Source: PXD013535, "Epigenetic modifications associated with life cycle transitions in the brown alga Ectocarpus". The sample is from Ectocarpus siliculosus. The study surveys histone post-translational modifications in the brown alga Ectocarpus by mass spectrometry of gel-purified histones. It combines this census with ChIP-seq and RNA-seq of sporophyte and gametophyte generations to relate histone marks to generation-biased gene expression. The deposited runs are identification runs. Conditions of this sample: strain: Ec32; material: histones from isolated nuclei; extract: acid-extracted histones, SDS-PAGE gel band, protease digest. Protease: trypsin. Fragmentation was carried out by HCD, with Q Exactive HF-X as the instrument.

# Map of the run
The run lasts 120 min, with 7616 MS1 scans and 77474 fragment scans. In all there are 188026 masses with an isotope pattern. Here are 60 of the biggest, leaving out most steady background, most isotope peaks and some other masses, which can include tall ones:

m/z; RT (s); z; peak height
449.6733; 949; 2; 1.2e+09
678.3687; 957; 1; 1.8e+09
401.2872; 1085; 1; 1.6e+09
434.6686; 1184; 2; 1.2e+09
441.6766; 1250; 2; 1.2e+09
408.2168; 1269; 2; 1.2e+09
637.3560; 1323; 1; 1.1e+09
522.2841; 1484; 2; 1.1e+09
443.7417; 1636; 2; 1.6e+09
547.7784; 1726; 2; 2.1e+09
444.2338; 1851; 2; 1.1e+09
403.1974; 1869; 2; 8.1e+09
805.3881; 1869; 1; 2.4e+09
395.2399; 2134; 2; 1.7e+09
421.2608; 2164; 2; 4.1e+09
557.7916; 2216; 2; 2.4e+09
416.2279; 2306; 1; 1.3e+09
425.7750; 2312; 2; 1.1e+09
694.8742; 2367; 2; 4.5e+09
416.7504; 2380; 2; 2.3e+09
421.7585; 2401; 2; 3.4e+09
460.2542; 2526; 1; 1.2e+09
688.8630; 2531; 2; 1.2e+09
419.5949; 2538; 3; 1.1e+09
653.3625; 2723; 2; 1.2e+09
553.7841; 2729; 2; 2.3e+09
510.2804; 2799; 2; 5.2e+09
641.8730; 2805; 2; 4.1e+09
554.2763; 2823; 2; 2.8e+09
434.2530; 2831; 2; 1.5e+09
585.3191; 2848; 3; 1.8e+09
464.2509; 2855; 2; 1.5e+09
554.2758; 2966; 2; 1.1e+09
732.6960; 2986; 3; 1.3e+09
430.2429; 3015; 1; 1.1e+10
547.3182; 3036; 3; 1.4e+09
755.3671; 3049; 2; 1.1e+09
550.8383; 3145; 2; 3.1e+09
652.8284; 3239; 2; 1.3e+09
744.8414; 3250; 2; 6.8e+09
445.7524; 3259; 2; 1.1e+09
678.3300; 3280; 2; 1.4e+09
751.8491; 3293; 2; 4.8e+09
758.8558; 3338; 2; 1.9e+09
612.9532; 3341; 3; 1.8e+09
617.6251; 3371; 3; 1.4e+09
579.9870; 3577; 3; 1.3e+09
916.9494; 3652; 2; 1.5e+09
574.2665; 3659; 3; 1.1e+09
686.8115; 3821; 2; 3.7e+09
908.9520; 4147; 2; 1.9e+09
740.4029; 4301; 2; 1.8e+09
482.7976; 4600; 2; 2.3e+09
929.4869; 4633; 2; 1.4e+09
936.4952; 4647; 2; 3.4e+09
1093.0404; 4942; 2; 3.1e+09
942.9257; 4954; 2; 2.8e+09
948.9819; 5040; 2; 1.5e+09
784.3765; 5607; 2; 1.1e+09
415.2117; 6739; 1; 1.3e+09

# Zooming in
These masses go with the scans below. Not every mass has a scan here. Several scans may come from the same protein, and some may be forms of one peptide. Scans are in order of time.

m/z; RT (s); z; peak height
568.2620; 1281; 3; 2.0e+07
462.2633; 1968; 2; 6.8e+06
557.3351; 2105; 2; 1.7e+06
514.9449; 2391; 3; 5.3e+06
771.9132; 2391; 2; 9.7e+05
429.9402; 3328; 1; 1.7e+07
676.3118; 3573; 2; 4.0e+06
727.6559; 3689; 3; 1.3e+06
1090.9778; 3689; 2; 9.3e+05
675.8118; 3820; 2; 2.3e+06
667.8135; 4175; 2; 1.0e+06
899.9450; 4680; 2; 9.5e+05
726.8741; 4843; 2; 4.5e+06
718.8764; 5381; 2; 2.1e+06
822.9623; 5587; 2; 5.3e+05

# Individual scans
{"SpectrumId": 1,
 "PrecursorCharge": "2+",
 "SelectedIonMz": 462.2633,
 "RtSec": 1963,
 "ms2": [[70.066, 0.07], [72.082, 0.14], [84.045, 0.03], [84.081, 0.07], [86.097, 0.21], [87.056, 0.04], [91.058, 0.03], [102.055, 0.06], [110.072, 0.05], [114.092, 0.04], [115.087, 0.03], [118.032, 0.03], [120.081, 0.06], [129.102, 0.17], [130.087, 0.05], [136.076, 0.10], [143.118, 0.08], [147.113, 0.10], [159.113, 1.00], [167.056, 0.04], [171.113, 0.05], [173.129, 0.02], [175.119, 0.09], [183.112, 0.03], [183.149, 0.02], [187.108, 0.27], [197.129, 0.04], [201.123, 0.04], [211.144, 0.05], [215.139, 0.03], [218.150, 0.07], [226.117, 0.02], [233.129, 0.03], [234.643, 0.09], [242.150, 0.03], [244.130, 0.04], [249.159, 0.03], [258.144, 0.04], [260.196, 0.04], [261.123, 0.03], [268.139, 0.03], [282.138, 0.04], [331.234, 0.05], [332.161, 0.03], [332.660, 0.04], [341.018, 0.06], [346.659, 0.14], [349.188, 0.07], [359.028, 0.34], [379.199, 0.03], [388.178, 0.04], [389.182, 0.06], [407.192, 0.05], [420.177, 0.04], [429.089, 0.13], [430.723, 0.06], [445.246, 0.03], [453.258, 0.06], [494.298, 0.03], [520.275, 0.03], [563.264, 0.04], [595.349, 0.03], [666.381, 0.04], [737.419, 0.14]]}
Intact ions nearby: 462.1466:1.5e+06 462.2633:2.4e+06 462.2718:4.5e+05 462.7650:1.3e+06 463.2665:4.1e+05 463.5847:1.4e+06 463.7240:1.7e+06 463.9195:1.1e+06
Annotation: y1 at 147.113 | y2 at 218.150 | y3 at 331.234 | y4 at 494.298 | y5 at 595.349 | y6 at 666.381 | y7 at 737.419 | b2 at 187.108 | b3 at 258.144 | y1-H2O at 129.102 | y1-NH3 at 130.087 | y2-NH3 at 201.123 | a2 at 159.113 | p-H2O(2+) at 453.258 | int VA-CO at 143.118 | int VA at 171.113 | int AAT-H2O at 226.117 | int VAA at 242.150 | int AAT at 244.130 | int AATY at 407.192 | imm V at 72.082 | imm K-NH3 at 84.081 | imm L/I at 86.097 | imm Y at 136.076
Call: SVAATYIAK
Probability: 0.99
Protein: Protein kinase domain-containing protein (Esi_0133_0031, D7FJD6)

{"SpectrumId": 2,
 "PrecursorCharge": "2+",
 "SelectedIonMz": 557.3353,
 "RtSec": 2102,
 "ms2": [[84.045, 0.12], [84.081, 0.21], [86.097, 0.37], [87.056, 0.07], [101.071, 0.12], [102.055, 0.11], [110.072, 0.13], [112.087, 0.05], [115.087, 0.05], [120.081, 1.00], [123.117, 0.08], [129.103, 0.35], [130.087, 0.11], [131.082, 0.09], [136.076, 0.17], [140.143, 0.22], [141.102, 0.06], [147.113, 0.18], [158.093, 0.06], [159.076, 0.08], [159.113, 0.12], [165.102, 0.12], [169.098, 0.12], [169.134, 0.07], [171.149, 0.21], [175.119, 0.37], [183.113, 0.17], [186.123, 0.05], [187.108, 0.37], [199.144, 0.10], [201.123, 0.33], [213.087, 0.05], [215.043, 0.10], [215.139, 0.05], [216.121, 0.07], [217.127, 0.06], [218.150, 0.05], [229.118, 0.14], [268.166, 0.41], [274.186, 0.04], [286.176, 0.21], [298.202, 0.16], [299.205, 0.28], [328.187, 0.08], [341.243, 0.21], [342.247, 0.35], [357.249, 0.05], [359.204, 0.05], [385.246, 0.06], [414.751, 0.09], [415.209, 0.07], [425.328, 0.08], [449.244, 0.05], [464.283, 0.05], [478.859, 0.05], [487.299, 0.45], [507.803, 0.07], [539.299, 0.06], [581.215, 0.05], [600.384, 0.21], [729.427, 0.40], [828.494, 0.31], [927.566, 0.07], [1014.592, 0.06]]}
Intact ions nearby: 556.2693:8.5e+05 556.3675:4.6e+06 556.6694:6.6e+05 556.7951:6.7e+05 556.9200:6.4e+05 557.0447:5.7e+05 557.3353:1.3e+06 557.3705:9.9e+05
Annotation: y1 at 147.113 | y4 at 487.299 | y5 at 600.384 | y6 at 729.427 | y7 at 828.494 | y7(2+) at 414.751 | y8 at 927.566 | y8(2+) at 464.283 | y9 at 1014.592 | y9(2+) at 507.803 | b2 at 187.108 | b3 at 286.176 | b4 at 385.246 | y1-H2O at 129.103 | y1-NH3 at 130.087 | b2-H2O at 169.098 | b3-H2O at 268.166 | a2 at 159.113 | a4 at 357.249 | int VVE at 328.187 | imm E-H2O at 84.045 | imm K-NH3 at 84.081 | imm L/I at 86.097 | imm E at 102.055 | imm R-NH3 at 112.087
Call: VSVVEIPSRK
Probability: 0.99
Protein: Eukaryotic translation initiation factor 3 subunit B (EIF3b, D7FKV7)

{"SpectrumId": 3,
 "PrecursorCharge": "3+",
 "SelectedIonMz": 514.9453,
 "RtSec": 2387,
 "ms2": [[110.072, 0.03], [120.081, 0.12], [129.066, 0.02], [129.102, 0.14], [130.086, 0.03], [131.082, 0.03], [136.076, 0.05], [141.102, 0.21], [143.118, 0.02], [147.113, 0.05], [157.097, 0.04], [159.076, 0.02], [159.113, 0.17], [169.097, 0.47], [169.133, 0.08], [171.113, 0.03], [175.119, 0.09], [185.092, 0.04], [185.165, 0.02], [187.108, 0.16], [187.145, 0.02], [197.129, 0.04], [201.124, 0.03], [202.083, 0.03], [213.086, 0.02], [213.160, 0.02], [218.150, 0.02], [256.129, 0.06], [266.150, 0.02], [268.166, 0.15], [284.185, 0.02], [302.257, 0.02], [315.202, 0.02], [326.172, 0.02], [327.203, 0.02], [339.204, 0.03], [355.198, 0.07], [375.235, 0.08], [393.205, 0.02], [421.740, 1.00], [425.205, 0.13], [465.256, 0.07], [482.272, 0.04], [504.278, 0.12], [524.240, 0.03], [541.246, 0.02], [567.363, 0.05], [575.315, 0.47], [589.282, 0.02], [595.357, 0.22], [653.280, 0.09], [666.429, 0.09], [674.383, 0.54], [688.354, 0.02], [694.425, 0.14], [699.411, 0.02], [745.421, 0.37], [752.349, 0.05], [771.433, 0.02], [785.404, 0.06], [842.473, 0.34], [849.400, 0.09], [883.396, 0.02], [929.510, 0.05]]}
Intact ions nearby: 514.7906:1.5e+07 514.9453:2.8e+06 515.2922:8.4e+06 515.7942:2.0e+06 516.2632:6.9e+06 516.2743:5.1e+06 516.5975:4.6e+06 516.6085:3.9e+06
Annotation: y1 at 147.113 | y4 at 524.240 | y5 at 653.280 | y6 at 752.349 | y7 at 849.400 | y7(2+) at 425.205 | b4 at 482.272 | b5 at 595.357 | b6 at 694.425 | y1-H2O at 129.102 | y1-NH3 at 130.086 | y5-CH4SO at 589.282 | y6-CH4SO at 688.354 | y7-CH4SO at 785.404 | y7-CH4SO(2+) at 393.205 | b2-NH3(2+) at 120.081 | b6-NH3(2+) at 339.204 | a5 at 567.363 | a6 at 666.429
Call: VREPLVPVETM[Oxidation]EK
Probability: 0.99
Protein: Eukaryotic translation initiation factor 3 subunit B (EIF3b, D7FKV7)
Probable co-eluting peptide: VSPAVAESLR, 2+, precursor 514.79. Ions: y1 at 175.119 | b2 at 187.108 | b4 at 355.198 | y3 at 375.235 | y4 at 504.278 | y5 at 575.315 | y6 at 674.383 | y7 at 745.421 | y8 at 842.473 | y9 at 929.510

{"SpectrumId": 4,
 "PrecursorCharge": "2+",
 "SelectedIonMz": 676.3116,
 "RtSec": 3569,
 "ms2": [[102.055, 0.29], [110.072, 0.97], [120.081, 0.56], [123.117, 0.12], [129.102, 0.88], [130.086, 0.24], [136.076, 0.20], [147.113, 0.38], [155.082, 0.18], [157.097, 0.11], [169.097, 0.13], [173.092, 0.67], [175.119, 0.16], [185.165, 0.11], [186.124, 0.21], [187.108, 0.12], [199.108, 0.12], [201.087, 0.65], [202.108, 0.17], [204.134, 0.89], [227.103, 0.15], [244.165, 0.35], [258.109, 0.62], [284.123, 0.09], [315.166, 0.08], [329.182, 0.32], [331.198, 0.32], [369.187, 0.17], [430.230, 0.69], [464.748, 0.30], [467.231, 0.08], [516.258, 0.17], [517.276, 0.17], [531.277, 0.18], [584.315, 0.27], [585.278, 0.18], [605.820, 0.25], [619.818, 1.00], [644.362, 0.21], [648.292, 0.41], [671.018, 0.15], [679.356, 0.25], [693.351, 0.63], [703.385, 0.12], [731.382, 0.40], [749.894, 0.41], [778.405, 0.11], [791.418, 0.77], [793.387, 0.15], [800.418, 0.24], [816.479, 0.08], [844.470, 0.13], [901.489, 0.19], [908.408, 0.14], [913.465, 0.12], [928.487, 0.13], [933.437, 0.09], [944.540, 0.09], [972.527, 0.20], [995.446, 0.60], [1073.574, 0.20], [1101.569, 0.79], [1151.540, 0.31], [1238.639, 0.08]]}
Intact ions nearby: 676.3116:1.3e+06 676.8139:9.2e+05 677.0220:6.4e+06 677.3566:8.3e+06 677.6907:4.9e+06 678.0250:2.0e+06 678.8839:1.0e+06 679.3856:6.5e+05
Annotation: y1 at 147.113 | y2 at 244.165 | y3 at 331.198 | y4 at 517.276 | y6 at 793.387 | y7 at 908.408 | y8 at 995.446 | y10 at 1151.540 | b2 at 201.087 | b3 at 258.109 | y1-H2O at 129.102 | y1-NH3 at 130.086 | a2 at 173.092 | imm E at 102.055 | imm F at 120.081
Call: AEGVSDFEWSPK
Probability: 0.99
Protein: Eukaryotic translation initiation factor 3 subunit B (EIF3b, D7FKV7)
Probable co-eluting peptide: RLEQGFLGAEHFLTPEGK, 3+, precursor 677.02. Ions: y2 at 204.134 | y4 at 430.230 | y5 at 531.277 | b5 at 584.315 | y6 at 644.362 | b6 at 731.382 | b7 at 844.470 | b8 at 901.489 | y8 at 928.487 | b9 at 972.527 | b10 at 1101.569

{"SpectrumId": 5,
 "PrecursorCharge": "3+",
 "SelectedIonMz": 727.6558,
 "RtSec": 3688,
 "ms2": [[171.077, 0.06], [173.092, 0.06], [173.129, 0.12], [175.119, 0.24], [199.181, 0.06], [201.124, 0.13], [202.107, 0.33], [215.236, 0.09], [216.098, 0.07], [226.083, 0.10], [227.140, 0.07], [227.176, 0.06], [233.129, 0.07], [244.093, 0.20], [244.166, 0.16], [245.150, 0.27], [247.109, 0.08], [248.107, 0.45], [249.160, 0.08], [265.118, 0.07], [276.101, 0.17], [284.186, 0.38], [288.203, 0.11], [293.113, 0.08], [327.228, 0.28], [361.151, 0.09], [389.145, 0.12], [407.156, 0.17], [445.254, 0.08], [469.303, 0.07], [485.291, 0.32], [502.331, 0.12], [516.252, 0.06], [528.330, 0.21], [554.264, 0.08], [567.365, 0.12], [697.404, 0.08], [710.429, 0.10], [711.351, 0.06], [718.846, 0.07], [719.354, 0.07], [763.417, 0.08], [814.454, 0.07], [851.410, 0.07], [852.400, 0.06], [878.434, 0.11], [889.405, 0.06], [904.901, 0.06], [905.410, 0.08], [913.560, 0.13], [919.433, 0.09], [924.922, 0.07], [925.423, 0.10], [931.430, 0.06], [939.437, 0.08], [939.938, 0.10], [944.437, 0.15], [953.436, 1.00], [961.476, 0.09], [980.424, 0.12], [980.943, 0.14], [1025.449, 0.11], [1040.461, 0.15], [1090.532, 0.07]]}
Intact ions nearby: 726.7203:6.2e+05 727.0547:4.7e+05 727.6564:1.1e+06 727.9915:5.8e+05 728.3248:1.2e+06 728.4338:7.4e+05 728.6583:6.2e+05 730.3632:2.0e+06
Annotation: y1 at 175.119 | y2 at 288.203 | y4 at 502.331 | y6 at 763.417 | y7 at 878.434 | b2 at 244.093 | b3 at 407.156 | y8-CH4SO at 961.476 | b2-H2O at 226.083 | b3-H2O at 389.145 | a2 at 216.098
Call: ENYIYESQEM[Oxidation]DNM[Oxidation]TLLR
Probability: 0.90
Protein: Protein kinase domain-containing protein (Esi_0133_0031, D7FJD6)

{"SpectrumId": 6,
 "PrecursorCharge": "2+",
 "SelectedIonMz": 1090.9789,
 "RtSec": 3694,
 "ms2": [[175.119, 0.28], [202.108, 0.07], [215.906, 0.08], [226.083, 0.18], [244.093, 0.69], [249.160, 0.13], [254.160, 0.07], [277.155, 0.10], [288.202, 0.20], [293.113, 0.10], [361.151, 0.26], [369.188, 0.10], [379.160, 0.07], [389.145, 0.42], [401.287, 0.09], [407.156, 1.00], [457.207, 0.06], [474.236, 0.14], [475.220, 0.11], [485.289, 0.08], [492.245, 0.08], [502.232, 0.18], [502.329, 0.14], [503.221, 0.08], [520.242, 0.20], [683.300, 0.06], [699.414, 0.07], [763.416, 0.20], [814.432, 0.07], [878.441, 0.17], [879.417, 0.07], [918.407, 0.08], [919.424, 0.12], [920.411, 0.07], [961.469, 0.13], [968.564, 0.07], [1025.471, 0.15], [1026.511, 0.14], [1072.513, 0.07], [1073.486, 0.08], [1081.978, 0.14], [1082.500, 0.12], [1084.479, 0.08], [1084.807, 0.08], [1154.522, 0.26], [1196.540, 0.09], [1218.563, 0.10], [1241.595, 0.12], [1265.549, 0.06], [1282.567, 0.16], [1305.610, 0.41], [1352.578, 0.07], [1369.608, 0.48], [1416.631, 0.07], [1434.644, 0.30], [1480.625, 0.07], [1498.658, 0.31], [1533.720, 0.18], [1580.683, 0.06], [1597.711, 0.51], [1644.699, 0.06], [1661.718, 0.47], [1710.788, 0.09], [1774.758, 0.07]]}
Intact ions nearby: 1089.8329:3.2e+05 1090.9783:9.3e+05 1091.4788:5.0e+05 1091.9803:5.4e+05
The same neutral mass as scan 5, in a different charge state and at about the same time. Recurring here: that scan's b2, b3, y1, y2, y4, y6 and y7.
Annotation: y1 at 175.119 | y2 at 288.202 | y3 at 401.287 | y4 at 502.329 | y6 at 763.416 | y7 at 878.441 | y8 at 1025.471 | y9 at 1154.522 | y10 at 1282.567 | y11 at 1369.608 | y12 at 1498.658 | y13 at 1661.718 | b2 at 244.093 | b3 at 407.156 | b4 at 520.242 | b5 at 683.300 | y6-CH4SO at 699.414 | y10-NH3 at 1265.549 | y11-CH4SO at 1305.610 | y11-NH3 at 1352.578 | y12-CH4SO at 1434.644 | y12-H2O at 1480.625 | y13-CH4SO at 1597.711 | y13-NH3 at 1644.699 | b2-H2O at 226.083 | b3-H2O at 389.145 | b4-H2O at 502.232 | b4-NH3 at 503.221 | a3 at 379.160 | a4 at 492.245 | p-H2O(2+) at 1081.978 | int YI-CO at 249.160 | int YI at 277.155 | int YE at 293.113
Call: ENYIYESQEM[Oxidation]DNM[Oxidation]TLLR
Probability: 0.99
Protein: Protein kinase domain-containing protein (Esi_0133_0031, D7FJD6)

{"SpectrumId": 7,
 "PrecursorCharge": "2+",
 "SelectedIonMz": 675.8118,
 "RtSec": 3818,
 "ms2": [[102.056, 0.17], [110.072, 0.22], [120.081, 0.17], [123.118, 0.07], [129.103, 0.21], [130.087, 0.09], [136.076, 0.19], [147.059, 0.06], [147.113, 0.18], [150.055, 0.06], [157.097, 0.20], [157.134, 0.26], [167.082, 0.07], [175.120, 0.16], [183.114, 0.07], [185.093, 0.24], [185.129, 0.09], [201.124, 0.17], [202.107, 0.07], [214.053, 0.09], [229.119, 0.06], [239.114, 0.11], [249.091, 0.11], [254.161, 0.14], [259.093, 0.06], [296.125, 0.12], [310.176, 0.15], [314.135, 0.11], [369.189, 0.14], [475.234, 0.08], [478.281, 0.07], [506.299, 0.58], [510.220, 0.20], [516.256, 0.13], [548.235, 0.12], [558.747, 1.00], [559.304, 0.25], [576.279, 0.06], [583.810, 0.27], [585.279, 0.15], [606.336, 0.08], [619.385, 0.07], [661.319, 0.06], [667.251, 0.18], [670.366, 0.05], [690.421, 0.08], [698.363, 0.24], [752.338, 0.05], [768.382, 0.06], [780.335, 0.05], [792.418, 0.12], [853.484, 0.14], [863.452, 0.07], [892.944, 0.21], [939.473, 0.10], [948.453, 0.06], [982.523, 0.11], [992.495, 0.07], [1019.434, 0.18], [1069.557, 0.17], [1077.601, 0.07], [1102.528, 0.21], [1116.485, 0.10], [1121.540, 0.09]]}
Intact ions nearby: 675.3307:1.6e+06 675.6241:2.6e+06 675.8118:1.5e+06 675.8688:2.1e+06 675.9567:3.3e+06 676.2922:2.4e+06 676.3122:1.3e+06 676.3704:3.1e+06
Annotation: y1 at 175.120 | y7 at 939.473 | y8 at 1102.528 | b2 at 249.091 | b2-CH4SO at 185.093 | imm E at 102.056 | imm F at 120.081 | imm Y at 136.076
Call: TM[Oxidation]YNNFEIFR
Probability: 0.90
Protein: Eukaryotic translation initiation factor 3 subunit B (EIF3b, D7FKV7)
Probable co-eluting peptide: ALPSEYAIPVYK, 2+, precursor 675.87. Ions: y1 at 147.113 | b2 at 185.129 | y2 at 310.176 | y4 at 506.299 | y5 at 619.385 | b6 at 661.319 | y6 at 690.421 | y7 at 853.484 | y8 at 982.523 | y9 at 1069.557

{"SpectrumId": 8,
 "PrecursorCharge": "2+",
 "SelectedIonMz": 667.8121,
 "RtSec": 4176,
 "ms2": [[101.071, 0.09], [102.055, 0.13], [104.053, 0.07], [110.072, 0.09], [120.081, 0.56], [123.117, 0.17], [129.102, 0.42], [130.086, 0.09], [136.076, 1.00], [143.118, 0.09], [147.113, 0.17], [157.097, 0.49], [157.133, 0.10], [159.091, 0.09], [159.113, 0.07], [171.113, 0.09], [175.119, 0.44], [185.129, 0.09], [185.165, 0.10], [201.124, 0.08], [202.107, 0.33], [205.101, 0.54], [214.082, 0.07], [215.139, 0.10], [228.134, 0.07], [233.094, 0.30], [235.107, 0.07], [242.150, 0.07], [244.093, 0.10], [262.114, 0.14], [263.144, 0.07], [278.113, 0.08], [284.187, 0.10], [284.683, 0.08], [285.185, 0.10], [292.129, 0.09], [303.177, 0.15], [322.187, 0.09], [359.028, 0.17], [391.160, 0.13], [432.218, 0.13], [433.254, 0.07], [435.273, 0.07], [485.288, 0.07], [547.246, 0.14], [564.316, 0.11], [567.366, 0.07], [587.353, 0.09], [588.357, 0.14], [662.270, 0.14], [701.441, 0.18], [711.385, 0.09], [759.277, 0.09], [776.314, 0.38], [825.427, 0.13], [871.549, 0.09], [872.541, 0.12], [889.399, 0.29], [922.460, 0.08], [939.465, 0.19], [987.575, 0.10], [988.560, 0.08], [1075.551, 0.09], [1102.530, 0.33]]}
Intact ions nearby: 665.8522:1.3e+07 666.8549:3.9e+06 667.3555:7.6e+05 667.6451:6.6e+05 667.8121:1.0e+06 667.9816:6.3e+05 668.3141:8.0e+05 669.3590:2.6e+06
Relative to scan 7, the neutral mass is about 16.00 Da lighter. Shared peaks include scan 7's y1, y7 and y8. Moved by the same mass: that scan's b2 to 233.094.
Annotation: y1 at 175.119 | y2 at 322.187 | y3 at 435.273 | y4 at 564.316 | y5 at 711.385 | y6 at 825.427 | y7 at 939.465 | y8 at 1102.530 | b2 at 233.094 | a2 at 205.101 | imm E at 102.055 | imm M at 104.053 | imm F at 120.081 | imm Y at 136.076
Call: TMYNNFEIFR
Probability: 0.99
Protein: Eukaryotic translation initiation factor 3 subunit B (EIF3b, D7FKV7)
Probable co-eluting peptide: FNEISTAYSVLNDDEQR, 3+, precursor 667.65. Ions: y2 at 303.177 | b3 at 391.160 | y3 at 432.218 | y4 at 547.246 | y6 at 776.314 | y7 at 889.399

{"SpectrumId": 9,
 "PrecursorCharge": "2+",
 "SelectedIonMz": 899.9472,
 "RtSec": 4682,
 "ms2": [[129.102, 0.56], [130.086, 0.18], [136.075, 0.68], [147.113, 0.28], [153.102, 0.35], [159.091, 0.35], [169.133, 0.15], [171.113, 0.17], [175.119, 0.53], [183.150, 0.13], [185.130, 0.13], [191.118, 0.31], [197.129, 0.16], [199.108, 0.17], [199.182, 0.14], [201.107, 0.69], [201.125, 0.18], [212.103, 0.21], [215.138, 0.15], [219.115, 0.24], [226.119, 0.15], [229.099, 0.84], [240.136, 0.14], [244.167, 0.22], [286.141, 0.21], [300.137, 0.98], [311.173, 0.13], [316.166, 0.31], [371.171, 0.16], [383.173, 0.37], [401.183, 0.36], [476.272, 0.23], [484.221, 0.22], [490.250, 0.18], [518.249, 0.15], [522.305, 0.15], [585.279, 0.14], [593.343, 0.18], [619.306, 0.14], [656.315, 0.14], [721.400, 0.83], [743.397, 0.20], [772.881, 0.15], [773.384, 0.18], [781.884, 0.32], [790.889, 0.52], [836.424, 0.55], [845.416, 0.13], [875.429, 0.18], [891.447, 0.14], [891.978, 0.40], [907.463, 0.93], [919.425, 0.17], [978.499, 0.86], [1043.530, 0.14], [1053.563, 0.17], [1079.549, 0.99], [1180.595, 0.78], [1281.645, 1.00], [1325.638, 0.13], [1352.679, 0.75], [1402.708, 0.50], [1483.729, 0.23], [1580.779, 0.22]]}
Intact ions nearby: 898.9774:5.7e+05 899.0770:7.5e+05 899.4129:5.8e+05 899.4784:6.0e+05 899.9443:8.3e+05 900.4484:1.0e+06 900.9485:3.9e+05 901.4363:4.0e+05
Annotation: y1 at 175.119 | y4 at 522.305 | y5 at 593.343 | y7 at 721.400 | y8 at 836.424 | y9 at 907.463 | y10 at 978.499 | y11 at 1079.549 | y12 at 1180.595 | y13 at 1281.645 | y14 at 1352.679 | y15 at 1483.729 | y16 at 1580.779 | y16(2+) at 790.889 | b2 at 219.115 | b3 at 316.166 | b5 at 518.249 | y16-H2O(2+) at 781.884 | a2 at 191.118 | a5 at 490.250 | int PM-CO at 201.107 | int SL at 201.125 | int PM at 229.099 | int PMA at 300.137 | int PMAT at 401.183
Call: AFPMATTTAADGAASLFR
Probability: 0.99
Protein: Eukaryotic translation initiation factor 3 subunit B (EIF3b, D7FKV7)

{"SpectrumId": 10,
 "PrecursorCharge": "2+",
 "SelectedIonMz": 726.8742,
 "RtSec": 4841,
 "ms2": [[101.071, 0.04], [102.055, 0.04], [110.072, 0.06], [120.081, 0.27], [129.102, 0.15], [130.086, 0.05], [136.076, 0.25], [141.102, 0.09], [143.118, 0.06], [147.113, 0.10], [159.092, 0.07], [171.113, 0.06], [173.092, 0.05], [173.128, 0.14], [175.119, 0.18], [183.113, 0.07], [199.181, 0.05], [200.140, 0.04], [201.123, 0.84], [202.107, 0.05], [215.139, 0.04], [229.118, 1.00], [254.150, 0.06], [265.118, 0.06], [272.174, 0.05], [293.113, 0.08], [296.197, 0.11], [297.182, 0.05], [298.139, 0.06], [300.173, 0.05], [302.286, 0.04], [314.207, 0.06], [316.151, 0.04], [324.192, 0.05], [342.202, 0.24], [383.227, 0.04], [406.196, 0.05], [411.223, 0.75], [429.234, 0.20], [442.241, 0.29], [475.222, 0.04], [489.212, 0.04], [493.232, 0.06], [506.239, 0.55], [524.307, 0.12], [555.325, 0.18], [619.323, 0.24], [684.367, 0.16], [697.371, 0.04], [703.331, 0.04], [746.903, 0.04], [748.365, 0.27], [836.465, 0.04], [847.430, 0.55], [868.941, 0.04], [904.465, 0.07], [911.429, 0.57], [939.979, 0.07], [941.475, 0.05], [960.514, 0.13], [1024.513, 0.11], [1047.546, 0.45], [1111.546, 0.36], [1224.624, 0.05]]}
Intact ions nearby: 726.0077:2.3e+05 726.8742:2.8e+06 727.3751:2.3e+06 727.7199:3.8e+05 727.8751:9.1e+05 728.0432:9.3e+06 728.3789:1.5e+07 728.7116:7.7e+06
Annotation: y1 at 175.119 | y4 at 506.239 | y5 at 619.323 | y6 at 748.365 | y7 at 911.429 | y8 at 1024.513 | y9 at 1111.546 | y10 at 1224.624 | b2 at 229.118 | b3 at 342.202 | b4 at 429.234 | y4-CH4SO at 442.241 | y4-NH3 at 489.212 | y5-CH4SO at 555.325 | y6-CH4SO at 684.367 | y7-CH4SO at 847.430 | y8-CH4SO at 960.514 | y9-CH4SO at 1047.546 | b3-H2O at 324.192 | b4-H2O at 411.223 | b5-H2O at 524.307 | a2 at 201.123 | a3 at 314.207 | int YE-CO at 265.118 | int YE at 293.113 | int IYE at 406.196 | int SIYE at 493.232 | imm E at 102.055 | imm Y at 136.076
Call: DLISIYELPSM[Oxidation]R
Probability: 0.99
Protein: Eukaryotic translation initiation factor 3 subunit B (EIF3b, D7FKV7)

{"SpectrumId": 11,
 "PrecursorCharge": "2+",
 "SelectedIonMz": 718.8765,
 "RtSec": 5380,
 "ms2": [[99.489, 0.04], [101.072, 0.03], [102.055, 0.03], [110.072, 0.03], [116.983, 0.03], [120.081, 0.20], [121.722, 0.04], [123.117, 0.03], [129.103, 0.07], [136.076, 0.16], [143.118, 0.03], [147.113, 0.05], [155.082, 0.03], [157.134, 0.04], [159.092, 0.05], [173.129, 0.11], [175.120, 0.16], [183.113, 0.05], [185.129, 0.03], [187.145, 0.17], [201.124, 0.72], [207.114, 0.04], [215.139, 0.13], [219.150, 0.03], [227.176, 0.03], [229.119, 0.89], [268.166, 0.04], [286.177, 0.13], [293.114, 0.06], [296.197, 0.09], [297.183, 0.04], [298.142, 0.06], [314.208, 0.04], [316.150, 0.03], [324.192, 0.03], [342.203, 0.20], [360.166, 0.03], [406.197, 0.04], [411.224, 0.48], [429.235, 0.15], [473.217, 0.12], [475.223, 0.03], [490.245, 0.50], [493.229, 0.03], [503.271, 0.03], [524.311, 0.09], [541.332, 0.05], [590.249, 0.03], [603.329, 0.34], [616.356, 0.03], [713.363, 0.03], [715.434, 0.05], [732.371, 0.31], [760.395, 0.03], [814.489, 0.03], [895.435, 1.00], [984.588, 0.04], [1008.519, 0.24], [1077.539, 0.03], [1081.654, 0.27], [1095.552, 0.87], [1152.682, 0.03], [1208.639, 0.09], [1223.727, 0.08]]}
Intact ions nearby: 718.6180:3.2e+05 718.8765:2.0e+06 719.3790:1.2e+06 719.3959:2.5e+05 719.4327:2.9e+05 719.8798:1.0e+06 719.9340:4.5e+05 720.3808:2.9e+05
Against scan 10, this peptide measures about 16.00 Da lighter. The peaks in common include scan 10's b2, b3, b4 and y1. Moved by the same mass: scan 10's y4 to 490.245, y5 to 603.329, y6 to 732.371, y7 to 895.435, y8 to 1008.519.
Annotation: y1 at 175.120 | y4 at 490.245 | y5 at 603.329 | y6 at 732.371 | y7 at 895.435 | y8 at 1008.519 | y9 at 1095.552 | y10 at 1208.639 | b2 at 229.119 | b3 at 342.203 | b4 at 429.235 | y4-NH3 at 473.217 | y9-H2O at 1077.539 | b3-H2O at 324.192 | b4-H2O at 411.224 | b5-H2O at 524.311 | a2 at 201.124 | a3 at 314.208 | int LI at 227.176 | int YE at 293.114 | int IYE at 406.197 | int SIYE at 493.229 | imm E at 102.055 | imm Y at 136.076
Call: DLISIYELPSMR
Probability: 0.99
Protein: Eukaryotic translation initiation factor 3 subunit B (EIF3b, D7FKV7)
Probable co-eluting peptide: TIAAPGLVVLAAWR, 2+, precursor 719.43. Ions: b2 at 215.139 | b3 at 286.177 | y4 at 503.271 | y5 at 616.356 | y7 at 814.489 | y10 at 1081.654 | y12 at 1223.727

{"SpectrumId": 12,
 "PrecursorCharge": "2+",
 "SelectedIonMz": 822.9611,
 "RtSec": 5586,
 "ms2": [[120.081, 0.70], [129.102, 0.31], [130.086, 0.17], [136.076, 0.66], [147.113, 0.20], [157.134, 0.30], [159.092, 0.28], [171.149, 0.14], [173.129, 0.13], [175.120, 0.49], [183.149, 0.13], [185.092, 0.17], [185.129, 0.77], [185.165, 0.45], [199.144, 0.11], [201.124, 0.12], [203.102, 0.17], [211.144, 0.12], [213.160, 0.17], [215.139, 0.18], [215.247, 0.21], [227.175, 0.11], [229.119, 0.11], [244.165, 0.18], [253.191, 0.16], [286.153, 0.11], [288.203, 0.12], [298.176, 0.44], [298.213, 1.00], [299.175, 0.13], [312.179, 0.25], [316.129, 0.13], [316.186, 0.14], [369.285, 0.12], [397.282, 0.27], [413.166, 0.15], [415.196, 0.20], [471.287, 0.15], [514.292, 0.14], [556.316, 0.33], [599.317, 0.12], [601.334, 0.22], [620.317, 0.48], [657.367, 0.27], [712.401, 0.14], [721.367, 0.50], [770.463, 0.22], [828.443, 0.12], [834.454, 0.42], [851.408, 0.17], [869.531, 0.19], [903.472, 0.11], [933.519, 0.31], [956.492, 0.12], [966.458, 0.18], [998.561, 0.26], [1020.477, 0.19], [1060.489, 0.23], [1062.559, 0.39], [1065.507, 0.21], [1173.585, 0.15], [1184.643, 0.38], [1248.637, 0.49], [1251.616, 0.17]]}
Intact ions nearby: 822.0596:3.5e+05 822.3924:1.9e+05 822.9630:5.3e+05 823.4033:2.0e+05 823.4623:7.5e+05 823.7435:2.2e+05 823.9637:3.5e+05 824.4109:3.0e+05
Annotation: y1 at 175.120 | y2 at 288.203 | y5 at 620.317 | y6 at 721.367 | y7 at 834.454 | y8 at 933.519 | y9 at 1062.559 | y10 at 1248.637 | b2 at 185.129 | b3 at 298.213 | b4 at 397.282 | b6 at 712.401 | y5-CH4SO at 556.316 | y6-CH4SO at 657.367 | y9-CH4SO at 998.561 | y10-CH4SO at 1184.643 | a2 at 157.134 | a4 at 369.285 | int VWE at 415.196 | imm W at 159.092
Call: AIIVWEVLTGQM[Oxidation]LR
Probability: 0.99
Protein: Eukaryotic translation initiation factor 3 subunit B (EIF3b, D7FKV7)

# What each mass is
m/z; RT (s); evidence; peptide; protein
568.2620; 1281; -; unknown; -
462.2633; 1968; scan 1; SVAATYIAK; Protein kinase domain-containing protein (D7FJD6)
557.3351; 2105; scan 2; VSVVEIPSRK; EIF3b
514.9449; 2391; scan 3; VREPLVPVETM[Oxidation]EK; EIF3b
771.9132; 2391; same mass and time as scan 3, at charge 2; VREPLVPVETM[Oxidation]EK; EIF3b
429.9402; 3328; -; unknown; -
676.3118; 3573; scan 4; AEGVSDFEWSPK; EIF3b
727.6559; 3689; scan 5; ENYIYESQEM[Oxidation]DNM[Oxidation]TLLR; Protein kinase domain-containing protein (D7FJD6)
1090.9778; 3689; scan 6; ENYIYESQEM[Oxidation]DNM[Oxidation]TLLR; Protein kinase domain-containing protein (D7FJD6)
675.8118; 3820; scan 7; TM[Oxidation]YNNFEIFR; EIF3b
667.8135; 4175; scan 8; TMYNNFEIFR; EIF3b
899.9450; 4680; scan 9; AFPMATTTAADGAASLFR; EIF3b
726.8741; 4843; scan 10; DLISIYELPSM[Oxidation]R; EIF3b
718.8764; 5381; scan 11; DLISIYELPSMR; EIF3b
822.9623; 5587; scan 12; AIIVWEVLTGQM[Oxidation]LR; EIF3b

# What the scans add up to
- Scans 1, 5 and 6: 2 peptides of Protein kinase domain-containing protein (Esi_0133_0031, D7FJD6). These scans cover residues 22-38 and 76-84 of its 936 residues.
- Scans 2, 3, 4, 7, 8, 9, 10, 11 and 12: 7 peptides of Eukaryotic translation initiation factor 3 subunit B (EIF3b, D7FKV7). These scans cover residues 279-310, 324-335, 344-355, 373-382 and 419-441 of its 701 residues.